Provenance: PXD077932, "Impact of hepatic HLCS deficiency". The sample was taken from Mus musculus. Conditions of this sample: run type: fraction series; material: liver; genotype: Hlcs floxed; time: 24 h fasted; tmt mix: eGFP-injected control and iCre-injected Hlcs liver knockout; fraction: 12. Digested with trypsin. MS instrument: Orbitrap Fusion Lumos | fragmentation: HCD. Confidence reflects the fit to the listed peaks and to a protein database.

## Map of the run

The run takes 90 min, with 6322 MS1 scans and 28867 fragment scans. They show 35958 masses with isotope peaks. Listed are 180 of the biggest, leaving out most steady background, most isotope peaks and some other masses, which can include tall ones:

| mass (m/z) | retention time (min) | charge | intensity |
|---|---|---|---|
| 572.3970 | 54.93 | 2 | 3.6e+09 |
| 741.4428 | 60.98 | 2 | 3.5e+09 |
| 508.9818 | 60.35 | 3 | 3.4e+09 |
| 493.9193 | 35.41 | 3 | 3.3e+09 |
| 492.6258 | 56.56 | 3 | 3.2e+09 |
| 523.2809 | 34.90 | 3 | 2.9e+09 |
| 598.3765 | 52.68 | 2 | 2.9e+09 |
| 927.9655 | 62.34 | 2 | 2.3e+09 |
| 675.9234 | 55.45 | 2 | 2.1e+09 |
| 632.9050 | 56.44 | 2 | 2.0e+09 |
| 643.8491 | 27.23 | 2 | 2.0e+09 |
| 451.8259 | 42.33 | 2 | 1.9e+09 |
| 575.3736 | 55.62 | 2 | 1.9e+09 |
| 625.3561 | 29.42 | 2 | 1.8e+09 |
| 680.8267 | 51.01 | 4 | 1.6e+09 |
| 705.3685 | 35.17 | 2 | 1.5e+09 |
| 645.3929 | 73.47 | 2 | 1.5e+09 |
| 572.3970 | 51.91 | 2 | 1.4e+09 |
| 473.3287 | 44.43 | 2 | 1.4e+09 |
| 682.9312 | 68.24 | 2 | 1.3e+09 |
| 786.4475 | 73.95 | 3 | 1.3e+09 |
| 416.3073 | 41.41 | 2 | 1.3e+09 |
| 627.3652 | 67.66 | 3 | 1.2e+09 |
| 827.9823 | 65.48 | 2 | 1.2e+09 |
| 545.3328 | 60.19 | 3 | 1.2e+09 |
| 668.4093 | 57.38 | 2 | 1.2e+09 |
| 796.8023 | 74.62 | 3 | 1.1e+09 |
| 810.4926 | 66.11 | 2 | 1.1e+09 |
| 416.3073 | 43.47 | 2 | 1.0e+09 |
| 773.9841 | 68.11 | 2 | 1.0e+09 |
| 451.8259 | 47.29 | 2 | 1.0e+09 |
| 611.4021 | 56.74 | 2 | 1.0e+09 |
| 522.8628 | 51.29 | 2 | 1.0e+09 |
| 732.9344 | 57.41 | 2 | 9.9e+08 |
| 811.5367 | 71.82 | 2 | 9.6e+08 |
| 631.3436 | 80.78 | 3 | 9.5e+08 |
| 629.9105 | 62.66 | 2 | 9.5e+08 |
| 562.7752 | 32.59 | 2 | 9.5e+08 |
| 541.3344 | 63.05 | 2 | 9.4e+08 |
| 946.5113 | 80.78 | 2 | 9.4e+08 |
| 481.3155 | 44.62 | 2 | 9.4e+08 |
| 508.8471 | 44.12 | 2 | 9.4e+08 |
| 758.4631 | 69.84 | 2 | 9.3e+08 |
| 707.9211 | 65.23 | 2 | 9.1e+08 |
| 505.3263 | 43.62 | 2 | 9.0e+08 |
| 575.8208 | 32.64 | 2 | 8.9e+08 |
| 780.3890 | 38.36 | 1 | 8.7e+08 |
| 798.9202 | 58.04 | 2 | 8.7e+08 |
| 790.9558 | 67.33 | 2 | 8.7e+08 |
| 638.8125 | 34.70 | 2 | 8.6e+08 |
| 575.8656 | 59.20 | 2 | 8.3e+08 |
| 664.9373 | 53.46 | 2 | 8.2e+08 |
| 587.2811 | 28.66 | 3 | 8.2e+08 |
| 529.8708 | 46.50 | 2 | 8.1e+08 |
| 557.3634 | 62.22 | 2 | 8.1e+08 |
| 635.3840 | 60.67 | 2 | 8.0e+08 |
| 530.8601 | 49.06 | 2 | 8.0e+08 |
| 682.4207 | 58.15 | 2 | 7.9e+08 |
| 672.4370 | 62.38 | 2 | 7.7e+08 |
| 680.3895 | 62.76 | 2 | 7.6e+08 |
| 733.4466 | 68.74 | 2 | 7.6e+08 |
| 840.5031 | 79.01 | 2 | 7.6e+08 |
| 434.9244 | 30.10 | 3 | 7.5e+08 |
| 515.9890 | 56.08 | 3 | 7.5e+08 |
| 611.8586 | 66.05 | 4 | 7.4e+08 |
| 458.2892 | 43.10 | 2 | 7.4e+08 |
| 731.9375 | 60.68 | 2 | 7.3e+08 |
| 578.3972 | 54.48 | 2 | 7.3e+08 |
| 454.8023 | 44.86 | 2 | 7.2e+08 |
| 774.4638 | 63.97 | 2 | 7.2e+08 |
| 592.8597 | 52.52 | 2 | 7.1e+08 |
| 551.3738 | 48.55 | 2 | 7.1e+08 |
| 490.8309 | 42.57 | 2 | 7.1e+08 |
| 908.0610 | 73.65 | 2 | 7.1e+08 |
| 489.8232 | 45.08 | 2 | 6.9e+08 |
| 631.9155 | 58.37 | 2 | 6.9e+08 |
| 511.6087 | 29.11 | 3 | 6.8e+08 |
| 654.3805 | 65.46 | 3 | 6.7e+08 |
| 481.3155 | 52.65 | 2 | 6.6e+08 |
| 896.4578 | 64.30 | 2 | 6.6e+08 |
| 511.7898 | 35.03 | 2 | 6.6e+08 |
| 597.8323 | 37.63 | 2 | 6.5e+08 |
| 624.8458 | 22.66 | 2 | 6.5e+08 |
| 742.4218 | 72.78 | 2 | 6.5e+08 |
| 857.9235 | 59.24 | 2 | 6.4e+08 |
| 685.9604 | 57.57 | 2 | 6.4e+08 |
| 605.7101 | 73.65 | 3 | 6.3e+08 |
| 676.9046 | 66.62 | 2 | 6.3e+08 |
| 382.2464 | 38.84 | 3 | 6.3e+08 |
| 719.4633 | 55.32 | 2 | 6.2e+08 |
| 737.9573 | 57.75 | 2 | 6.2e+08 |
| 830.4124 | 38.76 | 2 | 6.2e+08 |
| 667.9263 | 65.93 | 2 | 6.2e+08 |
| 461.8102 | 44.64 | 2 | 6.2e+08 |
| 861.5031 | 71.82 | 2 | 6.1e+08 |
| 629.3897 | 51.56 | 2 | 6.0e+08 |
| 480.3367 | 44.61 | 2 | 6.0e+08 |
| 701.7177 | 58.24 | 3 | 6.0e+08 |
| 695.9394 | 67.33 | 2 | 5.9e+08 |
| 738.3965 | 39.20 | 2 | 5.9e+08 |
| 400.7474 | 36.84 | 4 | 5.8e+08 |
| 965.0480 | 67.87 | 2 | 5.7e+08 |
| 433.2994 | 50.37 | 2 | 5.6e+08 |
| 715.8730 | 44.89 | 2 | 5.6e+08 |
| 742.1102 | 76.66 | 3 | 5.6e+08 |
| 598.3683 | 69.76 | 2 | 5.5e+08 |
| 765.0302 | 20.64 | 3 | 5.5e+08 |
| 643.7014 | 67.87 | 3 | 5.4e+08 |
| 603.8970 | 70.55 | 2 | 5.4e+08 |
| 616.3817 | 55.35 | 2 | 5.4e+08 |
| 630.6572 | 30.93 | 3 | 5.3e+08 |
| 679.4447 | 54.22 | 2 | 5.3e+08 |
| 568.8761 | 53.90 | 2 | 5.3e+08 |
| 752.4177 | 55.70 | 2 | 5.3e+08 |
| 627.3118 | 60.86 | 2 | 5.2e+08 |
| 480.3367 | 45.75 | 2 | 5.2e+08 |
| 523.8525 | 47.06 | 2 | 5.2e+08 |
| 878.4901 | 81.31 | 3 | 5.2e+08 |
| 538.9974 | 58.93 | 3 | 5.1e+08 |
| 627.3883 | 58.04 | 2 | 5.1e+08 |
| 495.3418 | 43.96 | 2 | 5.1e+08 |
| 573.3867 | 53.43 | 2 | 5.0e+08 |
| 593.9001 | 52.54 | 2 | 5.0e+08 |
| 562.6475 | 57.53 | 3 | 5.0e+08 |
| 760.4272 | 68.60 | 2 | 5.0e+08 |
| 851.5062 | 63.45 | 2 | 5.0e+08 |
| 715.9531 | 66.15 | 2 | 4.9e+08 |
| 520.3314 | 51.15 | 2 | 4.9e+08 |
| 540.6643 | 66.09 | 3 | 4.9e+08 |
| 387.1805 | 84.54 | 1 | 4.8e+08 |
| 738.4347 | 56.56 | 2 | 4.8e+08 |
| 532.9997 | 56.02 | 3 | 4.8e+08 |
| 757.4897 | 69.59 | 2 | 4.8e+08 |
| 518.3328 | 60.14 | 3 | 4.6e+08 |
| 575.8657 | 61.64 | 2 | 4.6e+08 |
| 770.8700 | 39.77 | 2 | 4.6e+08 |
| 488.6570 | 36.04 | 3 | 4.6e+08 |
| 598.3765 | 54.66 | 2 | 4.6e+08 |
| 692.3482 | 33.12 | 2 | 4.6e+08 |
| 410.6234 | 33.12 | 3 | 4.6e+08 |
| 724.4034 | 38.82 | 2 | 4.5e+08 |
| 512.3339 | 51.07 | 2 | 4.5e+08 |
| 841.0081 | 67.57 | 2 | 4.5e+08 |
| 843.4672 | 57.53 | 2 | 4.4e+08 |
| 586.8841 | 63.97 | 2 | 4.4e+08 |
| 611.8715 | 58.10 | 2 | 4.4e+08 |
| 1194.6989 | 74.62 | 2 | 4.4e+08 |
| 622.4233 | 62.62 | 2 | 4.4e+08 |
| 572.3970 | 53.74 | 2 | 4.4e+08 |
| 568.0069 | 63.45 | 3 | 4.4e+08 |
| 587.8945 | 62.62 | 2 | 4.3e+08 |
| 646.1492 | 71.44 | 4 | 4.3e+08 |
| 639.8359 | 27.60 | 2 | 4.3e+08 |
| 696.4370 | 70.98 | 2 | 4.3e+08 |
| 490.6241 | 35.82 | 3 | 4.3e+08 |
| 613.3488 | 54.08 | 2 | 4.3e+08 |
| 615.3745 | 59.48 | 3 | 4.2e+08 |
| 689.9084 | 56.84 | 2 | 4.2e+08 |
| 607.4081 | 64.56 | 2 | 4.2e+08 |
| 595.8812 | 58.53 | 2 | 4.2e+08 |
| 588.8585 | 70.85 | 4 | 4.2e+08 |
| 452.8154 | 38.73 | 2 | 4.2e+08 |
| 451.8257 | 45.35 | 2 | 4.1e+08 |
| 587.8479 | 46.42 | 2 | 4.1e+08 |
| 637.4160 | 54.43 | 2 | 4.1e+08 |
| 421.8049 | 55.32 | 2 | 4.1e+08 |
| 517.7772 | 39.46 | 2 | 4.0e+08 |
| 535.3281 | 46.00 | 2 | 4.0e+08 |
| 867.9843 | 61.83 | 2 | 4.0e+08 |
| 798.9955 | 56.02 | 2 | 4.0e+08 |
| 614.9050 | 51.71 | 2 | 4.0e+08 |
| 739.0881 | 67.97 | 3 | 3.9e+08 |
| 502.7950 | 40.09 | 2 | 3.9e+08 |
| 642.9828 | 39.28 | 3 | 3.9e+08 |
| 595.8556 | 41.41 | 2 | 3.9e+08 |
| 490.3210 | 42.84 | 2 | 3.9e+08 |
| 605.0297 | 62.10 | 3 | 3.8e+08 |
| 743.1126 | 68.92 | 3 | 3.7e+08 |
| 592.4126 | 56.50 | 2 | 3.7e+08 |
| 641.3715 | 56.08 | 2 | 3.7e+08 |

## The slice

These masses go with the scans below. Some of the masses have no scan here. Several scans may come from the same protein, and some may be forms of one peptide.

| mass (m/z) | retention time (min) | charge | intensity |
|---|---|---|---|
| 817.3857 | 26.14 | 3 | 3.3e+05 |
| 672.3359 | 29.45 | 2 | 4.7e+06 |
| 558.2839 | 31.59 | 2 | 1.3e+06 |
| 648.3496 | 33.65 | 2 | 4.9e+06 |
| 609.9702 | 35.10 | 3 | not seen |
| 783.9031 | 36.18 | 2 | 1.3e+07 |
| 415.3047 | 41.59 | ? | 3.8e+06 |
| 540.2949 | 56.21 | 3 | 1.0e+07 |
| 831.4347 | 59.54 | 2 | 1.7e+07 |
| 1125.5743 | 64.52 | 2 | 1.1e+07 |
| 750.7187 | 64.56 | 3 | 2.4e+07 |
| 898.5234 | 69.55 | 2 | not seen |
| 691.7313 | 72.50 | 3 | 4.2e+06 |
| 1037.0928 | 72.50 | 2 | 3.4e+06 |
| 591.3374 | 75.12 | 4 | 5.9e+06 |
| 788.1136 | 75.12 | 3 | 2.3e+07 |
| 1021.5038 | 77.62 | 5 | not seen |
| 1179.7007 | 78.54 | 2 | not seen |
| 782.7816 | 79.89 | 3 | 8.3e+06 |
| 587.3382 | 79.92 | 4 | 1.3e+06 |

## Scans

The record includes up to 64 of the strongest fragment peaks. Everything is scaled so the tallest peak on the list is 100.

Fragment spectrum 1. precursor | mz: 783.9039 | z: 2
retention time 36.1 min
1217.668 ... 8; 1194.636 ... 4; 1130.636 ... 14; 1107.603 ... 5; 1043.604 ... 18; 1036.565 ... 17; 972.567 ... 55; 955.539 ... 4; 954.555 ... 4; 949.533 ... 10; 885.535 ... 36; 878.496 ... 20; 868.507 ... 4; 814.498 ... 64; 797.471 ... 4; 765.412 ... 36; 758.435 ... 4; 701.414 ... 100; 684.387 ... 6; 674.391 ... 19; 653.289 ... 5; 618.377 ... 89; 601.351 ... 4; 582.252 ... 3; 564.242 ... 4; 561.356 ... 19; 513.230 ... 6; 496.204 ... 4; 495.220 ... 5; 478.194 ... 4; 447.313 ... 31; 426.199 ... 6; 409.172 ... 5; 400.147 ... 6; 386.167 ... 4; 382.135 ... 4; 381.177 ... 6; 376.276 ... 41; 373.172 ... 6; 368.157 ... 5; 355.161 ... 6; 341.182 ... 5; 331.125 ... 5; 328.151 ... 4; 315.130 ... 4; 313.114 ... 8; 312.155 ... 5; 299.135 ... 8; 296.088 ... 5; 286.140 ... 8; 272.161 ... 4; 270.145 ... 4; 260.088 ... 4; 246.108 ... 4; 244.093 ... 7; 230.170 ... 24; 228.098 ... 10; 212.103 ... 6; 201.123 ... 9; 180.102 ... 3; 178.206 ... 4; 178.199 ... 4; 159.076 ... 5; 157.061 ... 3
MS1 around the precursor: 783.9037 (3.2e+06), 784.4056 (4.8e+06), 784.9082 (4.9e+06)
Call: no confident match

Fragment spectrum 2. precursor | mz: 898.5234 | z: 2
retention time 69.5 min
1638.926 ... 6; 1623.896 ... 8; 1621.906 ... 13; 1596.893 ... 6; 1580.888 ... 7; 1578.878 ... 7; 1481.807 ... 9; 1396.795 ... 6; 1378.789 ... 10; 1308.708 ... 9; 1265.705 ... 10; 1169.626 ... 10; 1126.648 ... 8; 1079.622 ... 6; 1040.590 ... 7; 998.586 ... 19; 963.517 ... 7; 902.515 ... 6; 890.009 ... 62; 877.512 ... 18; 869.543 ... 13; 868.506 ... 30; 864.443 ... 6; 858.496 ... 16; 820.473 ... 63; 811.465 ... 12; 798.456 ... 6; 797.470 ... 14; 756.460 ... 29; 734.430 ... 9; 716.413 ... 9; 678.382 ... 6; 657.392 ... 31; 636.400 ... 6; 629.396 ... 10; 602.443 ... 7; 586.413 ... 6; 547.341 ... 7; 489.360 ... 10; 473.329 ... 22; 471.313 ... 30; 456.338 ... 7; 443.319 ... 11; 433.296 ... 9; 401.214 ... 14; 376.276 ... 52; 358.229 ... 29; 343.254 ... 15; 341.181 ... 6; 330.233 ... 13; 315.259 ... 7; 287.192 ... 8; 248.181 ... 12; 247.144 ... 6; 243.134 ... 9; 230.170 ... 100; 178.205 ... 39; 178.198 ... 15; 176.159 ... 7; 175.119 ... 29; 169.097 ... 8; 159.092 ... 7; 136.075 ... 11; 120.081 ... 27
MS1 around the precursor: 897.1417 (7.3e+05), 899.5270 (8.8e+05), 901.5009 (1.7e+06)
Call: (tmt)-GALWVLEQLRPER (prob. 99%)
Labelled peaks:
  175.119 y1
  401.214 y3
  798.456 y6
  1040.590 y8
  287.192 b1
  358.229 b2
  471.313 b3
  657.392 b4
  756.460 b5
  869.543 b6
  998.586 b7
  1126.648 b8
  811.465 b12++
  1308.708 y10-NH3
  330.233 a2
  443.319 a3
  629.396 a4
  890.009 precursor-NH3++
  159.092 imm. W
  230.170 cleaved tag

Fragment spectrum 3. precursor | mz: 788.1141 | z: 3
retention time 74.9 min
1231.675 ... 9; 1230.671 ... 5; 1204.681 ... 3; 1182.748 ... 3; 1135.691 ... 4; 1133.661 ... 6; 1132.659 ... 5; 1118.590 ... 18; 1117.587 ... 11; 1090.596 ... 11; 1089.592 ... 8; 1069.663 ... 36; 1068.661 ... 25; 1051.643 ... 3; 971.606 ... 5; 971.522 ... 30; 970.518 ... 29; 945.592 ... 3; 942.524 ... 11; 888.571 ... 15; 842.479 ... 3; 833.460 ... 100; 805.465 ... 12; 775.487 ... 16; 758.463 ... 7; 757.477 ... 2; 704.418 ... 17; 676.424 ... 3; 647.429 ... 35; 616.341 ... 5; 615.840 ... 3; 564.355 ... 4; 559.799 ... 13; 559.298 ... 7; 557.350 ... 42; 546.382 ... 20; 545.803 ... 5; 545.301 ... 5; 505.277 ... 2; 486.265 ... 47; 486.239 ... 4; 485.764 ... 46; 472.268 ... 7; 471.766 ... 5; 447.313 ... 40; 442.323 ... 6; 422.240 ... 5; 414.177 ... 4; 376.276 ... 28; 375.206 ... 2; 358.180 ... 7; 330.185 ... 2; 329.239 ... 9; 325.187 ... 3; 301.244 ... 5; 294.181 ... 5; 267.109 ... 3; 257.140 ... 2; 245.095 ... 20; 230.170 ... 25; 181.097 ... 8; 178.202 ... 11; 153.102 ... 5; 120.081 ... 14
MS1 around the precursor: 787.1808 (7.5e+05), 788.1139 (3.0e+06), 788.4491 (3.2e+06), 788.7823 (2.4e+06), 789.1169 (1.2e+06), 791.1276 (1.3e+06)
Call: (tmt)-VLDFEHFLPM(ox)LQTVAK(tmt) (prob. 99%)
Labelled peaks:
  376.276 y1
  447.313 y2
  546.382 y3
  647.429 y4
  775.487 y5
  888.571 y6
  1132.659 y8
  329.239 b1
  442.323 b2
  557.350 b3
  704.418 b4
  833.460 b5
  970.518 b6
  485.764 b6++
  1117.587 b7
  559.298 b7++
  1230.671 b8
  615.840 b8++
  757.477 y5-H2O
  758.463 y5-NH3
  971.606 y7-CH4SO
  1068.661 y8-CH4SO
  301.244 a1
  676.424 a4
  805.465 a5
  942.524 a6
  1089.592 a7
  245.095 int. PM(ox)
  267.109 int. EH
  358.180 int. LPM(ox)
  414.177 int. FEH
  486.239 int. PM(ox)LQ
  120.081 imm. F
  230.170 cleaved tag
  486.265 b6++ 13C
  971.522 b6 13C
  1090.596 a7 13C
  1133.661 y8 13C

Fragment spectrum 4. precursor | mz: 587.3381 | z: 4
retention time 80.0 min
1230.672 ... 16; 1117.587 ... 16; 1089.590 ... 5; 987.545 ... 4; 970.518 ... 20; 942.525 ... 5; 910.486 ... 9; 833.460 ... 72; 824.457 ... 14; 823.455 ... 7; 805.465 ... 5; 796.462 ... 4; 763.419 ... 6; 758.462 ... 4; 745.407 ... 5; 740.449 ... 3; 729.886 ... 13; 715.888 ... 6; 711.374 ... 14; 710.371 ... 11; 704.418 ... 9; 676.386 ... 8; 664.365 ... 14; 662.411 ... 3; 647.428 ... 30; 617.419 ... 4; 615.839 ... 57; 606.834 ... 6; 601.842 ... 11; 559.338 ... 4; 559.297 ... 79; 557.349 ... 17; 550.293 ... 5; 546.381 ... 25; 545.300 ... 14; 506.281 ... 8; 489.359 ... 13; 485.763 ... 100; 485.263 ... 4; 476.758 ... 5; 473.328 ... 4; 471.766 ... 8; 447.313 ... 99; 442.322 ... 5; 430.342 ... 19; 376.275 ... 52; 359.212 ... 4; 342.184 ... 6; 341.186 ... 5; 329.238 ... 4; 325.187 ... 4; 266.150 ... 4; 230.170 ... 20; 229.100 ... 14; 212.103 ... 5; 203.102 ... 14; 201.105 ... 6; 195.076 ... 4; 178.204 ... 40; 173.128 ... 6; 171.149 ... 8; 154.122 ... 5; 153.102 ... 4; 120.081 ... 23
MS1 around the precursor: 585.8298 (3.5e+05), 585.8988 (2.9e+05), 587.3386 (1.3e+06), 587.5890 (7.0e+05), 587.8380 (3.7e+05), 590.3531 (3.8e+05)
Against scan 3, the neutral mass is about 16.00 Da lighter. Recurring here: scan 3's b7, b7++, b8, b8++, y1, y2, y3 and y4.
Call: (tmt)-VLDFEHFLPMLQTVAK(tmt) (prob. 99%)
Labelled peaks:
  376.275 y1
  447.313 y2
  546.381 y3
  647.428 y4
  329.238 b1
  442.322 b2
  557.349 b3
  704.418 b4
  833.460 b5
  970.518 b6
  485.763 b6++
  1117.587 b7
  559.297 b7++
  1230.672 b8
  615.839 b8++
  664.365 b9++
  729.886 b10++
  758.462 y5-NH3
  476.758 b6-H2O++
  550.293 b7-H2O++
  606.834 b8-H2O++
  805.465 a5
  942.525 a6
  1089.590 a7
  201.105 int. PM-CO
  229.100 int. PM
  342.184 int. LPM
  120.081 imm. F
  230.170 cleaved tag

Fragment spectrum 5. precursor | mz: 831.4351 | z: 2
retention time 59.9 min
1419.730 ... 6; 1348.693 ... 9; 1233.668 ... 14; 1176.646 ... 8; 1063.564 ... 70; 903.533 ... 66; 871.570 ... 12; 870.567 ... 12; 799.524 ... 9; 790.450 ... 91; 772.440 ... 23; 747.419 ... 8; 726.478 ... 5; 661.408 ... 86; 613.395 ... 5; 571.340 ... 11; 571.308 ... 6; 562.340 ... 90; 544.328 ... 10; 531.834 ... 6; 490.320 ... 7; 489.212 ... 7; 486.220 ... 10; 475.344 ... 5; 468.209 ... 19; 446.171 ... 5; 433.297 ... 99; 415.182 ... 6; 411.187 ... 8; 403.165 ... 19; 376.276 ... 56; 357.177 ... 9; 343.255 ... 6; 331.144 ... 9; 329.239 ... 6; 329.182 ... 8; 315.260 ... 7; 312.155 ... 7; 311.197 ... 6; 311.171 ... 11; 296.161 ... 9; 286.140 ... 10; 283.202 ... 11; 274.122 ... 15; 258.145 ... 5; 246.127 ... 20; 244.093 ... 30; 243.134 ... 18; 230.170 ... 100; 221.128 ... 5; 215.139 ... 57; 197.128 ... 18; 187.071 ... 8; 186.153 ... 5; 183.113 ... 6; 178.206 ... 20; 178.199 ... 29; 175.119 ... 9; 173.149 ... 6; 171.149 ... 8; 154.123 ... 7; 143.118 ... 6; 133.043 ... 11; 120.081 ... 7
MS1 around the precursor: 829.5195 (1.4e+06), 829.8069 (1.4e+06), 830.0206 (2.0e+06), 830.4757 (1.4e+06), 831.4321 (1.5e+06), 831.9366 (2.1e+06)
Call: EIADGLC(cam)LEVEGK(tmt) (prob. 99%)
Labelled peaks:
  376.276 y1
  433.297 y2
  562.340 y3
  661.408 y4
  790.450 y5
  903.533 y6
  1063.564 y7
  1176.646 y8
  1233.668 y9
  1348.693 y10
  1419.730 y11
  243.134 b2
  486.220 b5
  544.328 y3-H2O
  772.440 y5-H2O
  296.161 b3-H2O
  411.187 b4-H2O
  468.209 b5-H2O
  215.139 a2
  187.071 int. AD
  244.093 int. ADG
  246.127 int. LC(cam)-CO
  274.122 int. LC(cam)
  286.140 int. DGL
  331.144 int. GLC(cam)
  357.177 int. IADG
  403.165 int. C(cam)LE
  415.182 int. EVEG
  446.171 int. DGLC(cam)
  133.043 imm. C(cam)
  230.170 cleaved tag

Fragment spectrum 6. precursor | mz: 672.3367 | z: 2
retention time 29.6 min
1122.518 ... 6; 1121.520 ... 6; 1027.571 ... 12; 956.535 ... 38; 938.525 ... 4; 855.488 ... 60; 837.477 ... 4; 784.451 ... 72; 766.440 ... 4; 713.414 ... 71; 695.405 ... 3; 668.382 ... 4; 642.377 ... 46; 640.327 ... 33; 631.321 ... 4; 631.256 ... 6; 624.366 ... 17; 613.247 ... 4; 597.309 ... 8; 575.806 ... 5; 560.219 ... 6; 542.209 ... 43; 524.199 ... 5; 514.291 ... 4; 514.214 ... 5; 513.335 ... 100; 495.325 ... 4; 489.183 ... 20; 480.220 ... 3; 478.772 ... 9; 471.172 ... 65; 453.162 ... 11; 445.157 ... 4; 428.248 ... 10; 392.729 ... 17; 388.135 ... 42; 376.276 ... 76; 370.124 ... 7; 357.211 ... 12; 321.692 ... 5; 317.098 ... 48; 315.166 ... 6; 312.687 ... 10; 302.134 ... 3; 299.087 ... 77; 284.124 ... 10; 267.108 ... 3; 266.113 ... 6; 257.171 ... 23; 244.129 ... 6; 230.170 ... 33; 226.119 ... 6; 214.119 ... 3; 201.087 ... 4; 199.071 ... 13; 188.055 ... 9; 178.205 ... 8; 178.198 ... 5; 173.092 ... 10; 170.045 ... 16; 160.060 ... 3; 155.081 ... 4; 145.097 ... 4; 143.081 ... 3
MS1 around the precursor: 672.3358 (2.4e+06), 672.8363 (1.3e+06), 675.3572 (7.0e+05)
Call: no confident match

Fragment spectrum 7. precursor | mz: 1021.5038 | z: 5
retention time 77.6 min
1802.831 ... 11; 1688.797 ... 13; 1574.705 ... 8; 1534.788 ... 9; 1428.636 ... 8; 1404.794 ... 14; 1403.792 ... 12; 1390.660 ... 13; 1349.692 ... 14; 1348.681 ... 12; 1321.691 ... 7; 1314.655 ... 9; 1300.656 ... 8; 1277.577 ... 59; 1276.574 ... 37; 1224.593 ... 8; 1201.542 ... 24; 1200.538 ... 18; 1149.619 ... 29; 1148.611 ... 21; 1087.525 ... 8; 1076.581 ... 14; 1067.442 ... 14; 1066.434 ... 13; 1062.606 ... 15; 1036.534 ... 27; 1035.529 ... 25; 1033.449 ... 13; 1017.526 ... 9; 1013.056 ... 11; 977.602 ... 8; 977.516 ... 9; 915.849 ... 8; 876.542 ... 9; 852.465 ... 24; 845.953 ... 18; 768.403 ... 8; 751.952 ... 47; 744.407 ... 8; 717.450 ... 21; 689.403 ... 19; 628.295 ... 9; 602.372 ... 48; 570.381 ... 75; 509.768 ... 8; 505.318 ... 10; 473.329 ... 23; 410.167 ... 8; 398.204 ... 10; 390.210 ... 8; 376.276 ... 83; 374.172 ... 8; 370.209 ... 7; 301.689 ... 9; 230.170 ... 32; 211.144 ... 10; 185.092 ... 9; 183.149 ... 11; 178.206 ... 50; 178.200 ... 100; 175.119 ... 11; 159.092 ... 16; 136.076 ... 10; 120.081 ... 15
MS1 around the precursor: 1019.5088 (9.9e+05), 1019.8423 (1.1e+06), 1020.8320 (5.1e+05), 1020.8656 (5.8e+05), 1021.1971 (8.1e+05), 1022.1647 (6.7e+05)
Call: unknown

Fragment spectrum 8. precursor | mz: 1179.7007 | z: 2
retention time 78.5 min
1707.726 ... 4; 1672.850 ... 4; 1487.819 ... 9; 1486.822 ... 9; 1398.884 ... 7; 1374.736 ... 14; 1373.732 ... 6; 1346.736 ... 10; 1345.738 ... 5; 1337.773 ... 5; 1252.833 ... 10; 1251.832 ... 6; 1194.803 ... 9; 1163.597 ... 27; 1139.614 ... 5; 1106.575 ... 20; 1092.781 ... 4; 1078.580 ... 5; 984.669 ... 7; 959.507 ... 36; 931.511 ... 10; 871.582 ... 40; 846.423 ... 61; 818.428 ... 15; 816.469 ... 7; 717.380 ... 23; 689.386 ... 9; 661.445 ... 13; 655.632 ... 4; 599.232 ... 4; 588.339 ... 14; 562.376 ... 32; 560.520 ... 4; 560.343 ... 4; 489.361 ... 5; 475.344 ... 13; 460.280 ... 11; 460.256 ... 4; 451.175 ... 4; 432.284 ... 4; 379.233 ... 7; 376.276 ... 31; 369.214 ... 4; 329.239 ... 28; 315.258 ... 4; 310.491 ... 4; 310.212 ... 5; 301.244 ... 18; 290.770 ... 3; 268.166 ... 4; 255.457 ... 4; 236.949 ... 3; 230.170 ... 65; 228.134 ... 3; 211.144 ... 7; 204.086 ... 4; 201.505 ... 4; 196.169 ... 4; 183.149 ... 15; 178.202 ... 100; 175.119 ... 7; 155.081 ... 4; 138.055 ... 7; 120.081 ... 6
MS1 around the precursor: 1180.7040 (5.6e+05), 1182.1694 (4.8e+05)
Call: unknown
Some peaks fit a peptide that may have been co-isolated: (tmt)-VMQEEIFGPILPIVSVK(tmt) [z=2] - y1 376.276, b2 460.280, y2 475.344, y3 562.376, b3 588.339, y4 661.445, b4 717.380, b5 846.423, y6 871.582, b6 959.507, y7 984.669, b7 1106.575, b8 1163.597, y9 1194.803, y10 1251.832, b10 1373.732, y11 1398.884, b11 1486.822

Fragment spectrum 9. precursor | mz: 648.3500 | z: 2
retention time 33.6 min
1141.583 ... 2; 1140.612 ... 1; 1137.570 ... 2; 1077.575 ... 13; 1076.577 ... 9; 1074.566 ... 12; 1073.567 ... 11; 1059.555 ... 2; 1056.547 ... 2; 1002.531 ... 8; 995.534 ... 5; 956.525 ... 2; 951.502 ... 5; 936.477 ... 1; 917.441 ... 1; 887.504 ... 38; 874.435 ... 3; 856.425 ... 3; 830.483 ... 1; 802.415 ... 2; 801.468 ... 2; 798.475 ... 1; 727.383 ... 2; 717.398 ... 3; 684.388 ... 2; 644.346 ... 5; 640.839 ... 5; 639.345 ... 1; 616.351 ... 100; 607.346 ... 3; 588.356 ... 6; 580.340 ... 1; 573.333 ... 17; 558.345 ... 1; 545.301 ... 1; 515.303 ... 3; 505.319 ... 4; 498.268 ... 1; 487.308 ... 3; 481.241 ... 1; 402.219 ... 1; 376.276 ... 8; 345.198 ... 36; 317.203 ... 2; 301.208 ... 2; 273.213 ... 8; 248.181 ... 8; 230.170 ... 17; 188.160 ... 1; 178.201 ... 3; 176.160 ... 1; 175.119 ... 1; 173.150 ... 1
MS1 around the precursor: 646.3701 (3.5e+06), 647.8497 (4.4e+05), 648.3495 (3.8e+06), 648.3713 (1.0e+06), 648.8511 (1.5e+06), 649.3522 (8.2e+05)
Call: (tmt)-DGLEM(ox)EK(tmt) (prob. 99%)
Labelled peaks:
  376.276 y1
  505.319 y2
  951.502 y6
  345.198 b1
  402.219 b2
  515.303 b3
  644.346 b4
  588.356 y3-CH4SO
  717.398 y4-CH4SO
  830.483 y5-CH4SO
  887.504 y6-CH4SO
  727.383 b5-CH4SO
  856.425 b6-CH4SO
  317.203 a1
  487.308 a3
  616.351 a4
  639.345 precursor-H2O++
  230.170 cleaved tag

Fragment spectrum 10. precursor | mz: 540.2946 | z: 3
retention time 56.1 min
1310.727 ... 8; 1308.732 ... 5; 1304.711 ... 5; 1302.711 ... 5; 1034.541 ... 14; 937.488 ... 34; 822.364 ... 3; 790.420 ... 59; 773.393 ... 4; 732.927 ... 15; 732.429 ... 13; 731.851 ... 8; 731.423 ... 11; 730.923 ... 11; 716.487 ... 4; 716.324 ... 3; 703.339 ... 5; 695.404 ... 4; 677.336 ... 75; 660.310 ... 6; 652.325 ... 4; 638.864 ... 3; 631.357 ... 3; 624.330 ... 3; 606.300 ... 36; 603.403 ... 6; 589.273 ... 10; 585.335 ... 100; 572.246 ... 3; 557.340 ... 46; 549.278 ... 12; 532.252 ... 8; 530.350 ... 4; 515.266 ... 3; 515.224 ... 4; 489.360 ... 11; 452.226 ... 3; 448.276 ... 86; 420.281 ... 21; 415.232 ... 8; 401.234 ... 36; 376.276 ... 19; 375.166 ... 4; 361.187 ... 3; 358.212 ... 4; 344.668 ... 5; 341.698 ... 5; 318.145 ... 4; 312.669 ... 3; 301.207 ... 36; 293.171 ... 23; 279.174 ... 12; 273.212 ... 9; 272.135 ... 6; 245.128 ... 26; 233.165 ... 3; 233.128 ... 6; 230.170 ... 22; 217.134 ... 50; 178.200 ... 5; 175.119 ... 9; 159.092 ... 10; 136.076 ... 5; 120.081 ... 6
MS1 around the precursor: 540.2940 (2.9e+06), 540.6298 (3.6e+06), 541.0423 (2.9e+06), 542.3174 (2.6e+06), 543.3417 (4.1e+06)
Call: (tmt)-AFHPFIAGPYNR (prob. 99%)
Labelled peaks:
  175.119 y1
  452.226 y3
  549.278 y4
  606.300 y5
  677.336 y6
  790.420 y7
  937.488 y8
  1034.541 y9
  301.207 b1
  448.276 b2
  585.335 b3
  293.171 b3++
  341.698 b4++
  415.232 b5++
  272.135 y2-NH3
  532.252 y4-NH3
  589.273 y5-NH3
  660.310 y6-NH3
  773.393 y7-NH3
  273.212 a1
  420.281 a2
  557.340 a3
  217.134 int. PF-CO
  245.128 int. PF
  318.145 int. GPY
  358.212 int. PFI
  375.166 int. PYN
  120.081 imm. F
  136.076 imm. Y
  230.170 cleaved tag

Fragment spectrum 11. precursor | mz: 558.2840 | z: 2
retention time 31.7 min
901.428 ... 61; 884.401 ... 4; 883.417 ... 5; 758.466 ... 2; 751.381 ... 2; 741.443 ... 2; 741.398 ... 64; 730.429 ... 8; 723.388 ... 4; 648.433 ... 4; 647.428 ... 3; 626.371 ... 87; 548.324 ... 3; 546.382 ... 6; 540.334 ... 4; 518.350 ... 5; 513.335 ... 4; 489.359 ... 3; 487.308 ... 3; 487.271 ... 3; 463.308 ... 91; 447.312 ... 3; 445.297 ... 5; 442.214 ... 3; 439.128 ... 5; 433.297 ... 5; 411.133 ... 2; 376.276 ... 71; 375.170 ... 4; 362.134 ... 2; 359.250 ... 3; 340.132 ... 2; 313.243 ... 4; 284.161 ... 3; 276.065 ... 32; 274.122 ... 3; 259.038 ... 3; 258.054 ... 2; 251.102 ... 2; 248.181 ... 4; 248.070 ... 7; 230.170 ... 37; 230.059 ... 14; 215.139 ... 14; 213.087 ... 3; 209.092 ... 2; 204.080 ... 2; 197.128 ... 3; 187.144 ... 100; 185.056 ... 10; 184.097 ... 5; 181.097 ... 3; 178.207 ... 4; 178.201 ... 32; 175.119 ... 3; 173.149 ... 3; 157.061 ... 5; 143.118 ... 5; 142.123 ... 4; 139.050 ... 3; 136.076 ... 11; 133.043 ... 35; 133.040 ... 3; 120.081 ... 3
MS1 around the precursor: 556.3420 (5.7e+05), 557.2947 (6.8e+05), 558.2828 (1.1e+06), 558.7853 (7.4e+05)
Call: TLC(cam)DYSK(tmt) (prob. 98%)
Labelled peaks:
  376.276 y1
  463.308 y2
  626.371 y3
  741.398 y4
  901.428 y5
  215.139 b2
  375.170 b3
  359.250 y1-NH3
  445.297 y2-H2O
  723.388 y4-H2O
  883.417 y5-H2O
  884.401 y5-NH3
  442.214 y5-H2O++
  197.128 b2-H2O
  187.144 a2
  248.070 int. C(cam)D-CO
  251.102 int. YS
  274.122 int. LC(cam)
  276.065 int. C(cam)D
  439.128 int. C(cam)DY
  133.043 imm. C(cam)
  136.076 imm. Y
  230.170 cleaved tag

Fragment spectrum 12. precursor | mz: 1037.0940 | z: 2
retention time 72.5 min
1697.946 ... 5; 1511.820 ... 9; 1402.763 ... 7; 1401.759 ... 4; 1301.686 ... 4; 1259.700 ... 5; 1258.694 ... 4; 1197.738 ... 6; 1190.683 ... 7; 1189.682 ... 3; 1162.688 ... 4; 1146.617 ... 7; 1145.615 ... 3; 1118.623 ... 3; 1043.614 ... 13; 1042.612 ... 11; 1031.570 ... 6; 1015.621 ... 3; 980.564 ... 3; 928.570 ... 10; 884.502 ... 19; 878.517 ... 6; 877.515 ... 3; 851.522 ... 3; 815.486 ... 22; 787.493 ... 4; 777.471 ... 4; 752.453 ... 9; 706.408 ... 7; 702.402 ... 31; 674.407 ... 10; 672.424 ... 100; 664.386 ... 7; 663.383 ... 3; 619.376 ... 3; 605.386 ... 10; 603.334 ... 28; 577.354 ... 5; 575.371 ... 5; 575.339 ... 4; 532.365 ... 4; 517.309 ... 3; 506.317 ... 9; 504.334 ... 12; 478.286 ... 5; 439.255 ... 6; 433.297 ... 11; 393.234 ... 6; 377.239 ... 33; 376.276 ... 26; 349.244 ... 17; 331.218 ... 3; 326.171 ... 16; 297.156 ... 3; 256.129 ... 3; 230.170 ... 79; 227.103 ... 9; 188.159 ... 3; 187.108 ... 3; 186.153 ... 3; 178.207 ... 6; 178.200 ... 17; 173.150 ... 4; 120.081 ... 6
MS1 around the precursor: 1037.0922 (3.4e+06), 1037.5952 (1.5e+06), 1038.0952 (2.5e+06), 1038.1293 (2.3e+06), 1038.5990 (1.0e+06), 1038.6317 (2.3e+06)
Call: (tmt)-FPEVIINFPDPAQK(tmt) (prob. 99%)
Labelled peaks:
  376.276 y1
  504.334 y2
  575.371 y3
  672.424 y4
  884.502 y6
  1031.570 y7
  1145.615 y8
  1258.694 y9
  377.239 b1
  603.334 b3
  702.402 b4
  815.486 b5
  928.570 b6
  1042.612 b7
  1189.682 b8
  1401.759 b10
  349.244 a1
  575.339 a3
  674.407 a4
  787.493 a5
  227.103 int. PE
  297.156 int. PAQ
  326.171 int. PEV
  439.255 int. PEVI
  120.081 imm. F
  230.170 cleaved tag
  1043.614 b7 13C
  1259.700 y9 13C
  1402.763 b10 13C

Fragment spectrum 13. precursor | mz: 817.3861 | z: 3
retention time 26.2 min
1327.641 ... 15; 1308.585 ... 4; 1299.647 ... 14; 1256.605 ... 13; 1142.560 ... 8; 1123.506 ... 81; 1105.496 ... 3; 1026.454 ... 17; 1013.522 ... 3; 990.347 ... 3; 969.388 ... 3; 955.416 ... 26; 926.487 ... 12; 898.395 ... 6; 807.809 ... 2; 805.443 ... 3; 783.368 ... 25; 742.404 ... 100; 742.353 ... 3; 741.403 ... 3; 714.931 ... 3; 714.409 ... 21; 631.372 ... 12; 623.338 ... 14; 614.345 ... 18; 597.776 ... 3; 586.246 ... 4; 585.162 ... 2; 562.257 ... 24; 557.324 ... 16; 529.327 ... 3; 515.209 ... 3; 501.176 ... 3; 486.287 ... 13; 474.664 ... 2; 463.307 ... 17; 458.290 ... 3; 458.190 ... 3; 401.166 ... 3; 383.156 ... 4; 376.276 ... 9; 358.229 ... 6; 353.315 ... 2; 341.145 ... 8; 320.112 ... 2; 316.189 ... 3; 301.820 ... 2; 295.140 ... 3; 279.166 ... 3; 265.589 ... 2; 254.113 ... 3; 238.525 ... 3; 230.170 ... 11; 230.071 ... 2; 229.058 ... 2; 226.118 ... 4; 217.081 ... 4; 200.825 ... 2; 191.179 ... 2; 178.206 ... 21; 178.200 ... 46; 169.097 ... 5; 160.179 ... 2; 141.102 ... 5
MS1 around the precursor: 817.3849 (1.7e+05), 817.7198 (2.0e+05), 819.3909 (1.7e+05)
Call: (tmt)-QQAGQPSSEGGAPAGDC(cam)C(cam)SK(tmt) (prob. 99%)
Labelled peaks:
  376.276 y1
  463.307 y2
  623.338 y3
  783.368 y4
  898.395 y5
  955.416 y6
  1026.454 y7
  1123.506 y8
  562.257 y8++
  597.776 y9++
  1308.585 y11
  358.229 b1
  486.287 b2
  557.324 b3
  614.345 b4
  742.404 b5
  926.487 b7
  1013.522 b8
  1142.560 b9
  1256.605 b11
  1327.641 b12
  1105.496 y8-H2O
  458.290 a2
  529.327 a3
  714.409 a5
  1299.647 a12
  141.102 int. AP-CO
  169.097 int. AP
  217.081 int. SE
  226.118 int. QP
  341.145 int. PAGD
  401.166 int. PSSE
  458.190 int. PSSEG
  501.176 int. PAGDC(cam)
  515.209 int. PSSEGG
  230.170 cleaved tag

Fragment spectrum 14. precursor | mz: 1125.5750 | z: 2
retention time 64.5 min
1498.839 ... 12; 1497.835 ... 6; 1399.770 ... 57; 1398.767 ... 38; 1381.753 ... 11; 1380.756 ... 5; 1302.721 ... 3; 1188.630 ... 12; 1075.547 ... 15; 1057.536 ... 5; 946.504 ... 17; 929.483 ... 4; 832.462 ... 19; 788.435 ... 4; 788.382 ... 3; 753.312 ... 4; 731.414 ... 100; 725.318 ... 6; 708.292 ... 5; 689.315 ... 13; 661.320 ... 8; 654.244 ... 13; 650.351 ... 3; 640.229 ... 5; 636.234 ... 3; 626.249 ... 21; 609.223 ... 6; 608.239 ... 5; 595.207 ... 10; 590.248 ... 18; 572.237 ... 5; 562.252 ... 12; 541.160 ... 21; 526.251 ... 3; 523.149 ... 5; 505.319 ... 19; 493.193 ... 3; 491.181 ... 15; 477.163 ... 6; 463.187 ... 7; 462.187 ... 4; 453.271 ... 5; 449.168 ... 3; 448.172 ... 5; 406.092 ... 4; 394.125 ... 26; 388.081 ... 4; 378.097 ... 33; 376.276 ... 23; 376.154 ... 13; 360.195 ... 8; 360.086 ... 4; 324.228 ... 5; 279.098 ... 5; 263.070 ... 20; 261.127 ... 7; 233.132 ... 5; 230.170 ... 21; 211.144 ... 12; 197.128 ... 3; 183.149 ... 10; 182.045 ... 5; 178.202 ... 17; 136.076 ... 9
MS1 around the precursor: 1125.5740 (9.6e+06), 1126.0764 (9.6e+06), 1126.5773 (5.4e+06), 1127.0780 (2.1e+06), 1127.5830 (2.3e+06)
Call: YDDM(ox)LVVPIIENTPEEK(tmt) (prob. 99%)
Labelled peaks:
  376.276 y1
  505.319 y2
  731.414 y4
  832.462 y5
  946.504 y6
  1075.547 y7
  1188.630 y8
  1398.767 y10
  1497.835 y11
  279.098 b2
  394.125 b3
  541.160 b4
  654.244 b5
  753.312 b6
  929.483 y6-NH3
  1057.536 y7-H2O
  1380.756 y10-H2O
  1381.753 y10-NH3
  477.163 b4-CH4SO
  523.149 b4-H2O
  590.248 b5-CH4SO
  636.234 b5-H2O
  689.315 b6-CH4SO
  788.382 b7-CH4SO
  626.249 a5
  725.318 a6
  183.149 int. PI-CO
  197.128 int. VP
  211.144 int. PI
  233.132 int. M(ox)L-CO
  261.127 int. M(ox)L
  263.070 int. DM(ox)
  324.228 int. PII
  360.195 int. M(ox)LV
  376.154 int. DM(ox)L
  378.097 int. DDM(ox)
  453.271 int. PIIE
  491.181 int. DDM(ox)L
  136.076 imm. Y
  230.170 cleaved tag
  1399.770 y10 13C

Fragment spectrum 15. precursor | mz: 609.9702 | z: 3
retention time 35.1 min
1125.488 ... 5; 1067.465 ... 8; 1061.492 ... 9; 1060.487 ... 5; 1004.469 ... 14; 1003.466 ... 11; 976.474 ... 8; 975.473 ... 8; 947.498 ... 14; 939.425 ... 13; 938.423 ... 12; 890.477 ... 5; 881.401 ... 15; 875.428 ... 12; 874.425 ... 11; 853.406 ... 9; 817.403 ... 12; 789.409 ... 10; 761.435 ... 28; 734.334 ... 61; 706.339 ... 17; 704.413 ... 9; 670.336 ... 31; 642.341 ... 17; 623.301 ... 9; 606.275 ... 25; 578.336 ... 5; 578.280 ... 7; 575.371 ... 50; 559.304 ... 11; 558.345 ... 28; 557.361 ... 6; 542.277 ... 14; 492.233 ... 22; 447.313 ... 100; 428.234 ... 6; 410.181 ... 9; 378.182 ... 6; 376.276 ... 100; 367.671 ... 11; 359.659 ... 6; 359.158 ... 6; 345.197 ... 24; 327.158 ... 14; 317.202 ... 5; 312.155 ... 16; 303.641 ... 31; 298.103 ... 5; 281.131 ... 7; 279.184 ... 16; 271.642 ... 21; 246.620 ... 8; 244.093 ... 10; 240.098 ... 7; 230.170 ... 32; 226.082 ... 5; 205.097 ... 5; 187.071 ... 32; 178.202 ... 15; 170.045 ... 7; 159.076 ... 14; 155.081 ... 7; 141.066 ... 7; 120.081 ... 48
Call: (tmt)-DM(ox)NQFGEGEQAK(tmt) (prob. 99%)
Labelled peaks:
  376.276 y1
  447.313 y2
  575.371 y3
  704.413 y4
  761.435 y5
  890.477 y6
  947.498 y7
  345.197 b1
  492.233 b2
  606.275 b3
  734.334 b4
  881.401 b5
  938.423 b6
  1067.465 b7
  557.361 y3-H2O
  558.345 y3-NH3
  428.234 b2-CH4SO
  542.277 b3-CH4SO
  670.336 b4-CH4SO
  817.403 b5-CH4SO
  874.425 b6-CH4SO
  1003.466 b7-CH4SO
  1060.487 b8-CH4SO
  317.202 a1
  578.280 a3
  706.339 a4
  853.406 a5
  159.076 int. GE-CO
  187.071 int. GE
  205.097 int. FG
  226.082 int. GEG-H2O
  244.093 int. GEG
  120.081 imm. F
  230.170 cleaved tag
  875.428 b6-CH4SO 13C
  939.425 b6 13C

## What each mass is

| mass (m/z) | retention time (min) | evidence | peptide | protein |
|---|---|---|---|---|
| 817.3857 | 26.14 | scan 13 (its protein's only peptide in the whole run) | (tmt)-QQAGQPSSEGGAPAGDC(cam)C(cam)SK(tmt) | Ppp1r3g (rests on one peptide) |
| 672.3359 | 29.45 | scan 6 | unknown | - |
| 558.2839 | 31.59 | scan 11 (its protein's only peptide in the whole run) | TLC(cam)DYSK(tmt) | Prmt5 (rests on one peptide) |
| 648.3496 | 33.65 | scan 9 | (tmt)-DGLEM(ox)EK(tmt) | Tpt1 |
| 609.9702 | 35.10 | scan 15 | (tmt)-DM(ox)NQFGEGEQAK(tmt) | Hdlbp |
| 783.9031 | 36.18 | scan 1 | unknown | - |
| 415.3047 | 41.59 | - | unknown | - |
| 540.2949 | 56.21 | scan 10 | (tmt)-AFHPFIAGPYNR | Hdlbp |
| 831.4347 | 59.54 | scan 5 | EIADGLC(cam)LEVEGK(tmt) | Tpt1 |
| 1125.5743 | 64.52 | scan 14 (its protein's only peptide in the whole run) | YDDM(ox)LVVPIIENTPEEK(tmt) | Apip (rests on one peptide) |
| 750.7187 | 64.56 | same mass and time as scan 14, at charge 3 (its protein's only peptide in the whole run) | YDDM(ox)LVVPIIENTPEEK(tmt) | Apip (rests on one peptide) |
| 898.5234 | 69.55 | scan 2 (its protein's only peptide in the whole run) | (tmt)-GALWVLEQLRPER | Endog (rests on one peptide) |
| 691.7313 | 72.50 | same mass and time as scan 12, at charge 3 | (tmt)-FPEVIINFPDPAQK(tmt) | Hdlbp |
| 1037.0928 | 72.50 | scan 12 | (tmt)-FPEVIINFPDPAQK(tmt) | Hdlbp |
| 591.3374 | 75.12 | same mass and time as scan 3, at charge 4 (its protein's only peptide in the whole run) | (tmt)-VLDFEHFLPM(ox)LQTVAK(tmt) | Myl6 (rests on one peptide) |
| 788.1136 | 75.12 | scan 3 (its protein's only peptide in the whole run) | (tmt)-VLDFEHFLPM(ox)LQTVAK(tmt) | Myl6 (rests on one peptide) |
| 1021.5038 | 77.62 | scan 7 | unknown | - |
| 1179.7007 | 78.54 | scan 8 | unknown | - |
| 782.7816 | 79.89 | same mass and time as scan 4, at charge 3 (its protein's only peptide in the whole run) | (tmt)-VLDFEHFLPMLQTVAK(tmt) | Myl6 (rests on one peptide) |
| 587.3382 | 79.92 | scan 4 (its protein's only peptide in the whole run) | (tmt)-VLDFEHFLPMLQTVAK(tmt) | Myl6 (rests on one peptide) |

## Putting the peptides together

- Scans 5 and 9: 2 peptides of Translationally-controlled tumor protein (Tpt1, P63028). These scans cover residues 22-34 and 165-171 of its 172 residues.
- Scans 10, 12 and 15: 3 peptides of Vigilin (Hdlbp, Q8VDJ3). These scans cover residues 91-102, 232-243 and 537-550 of its 1268 residues.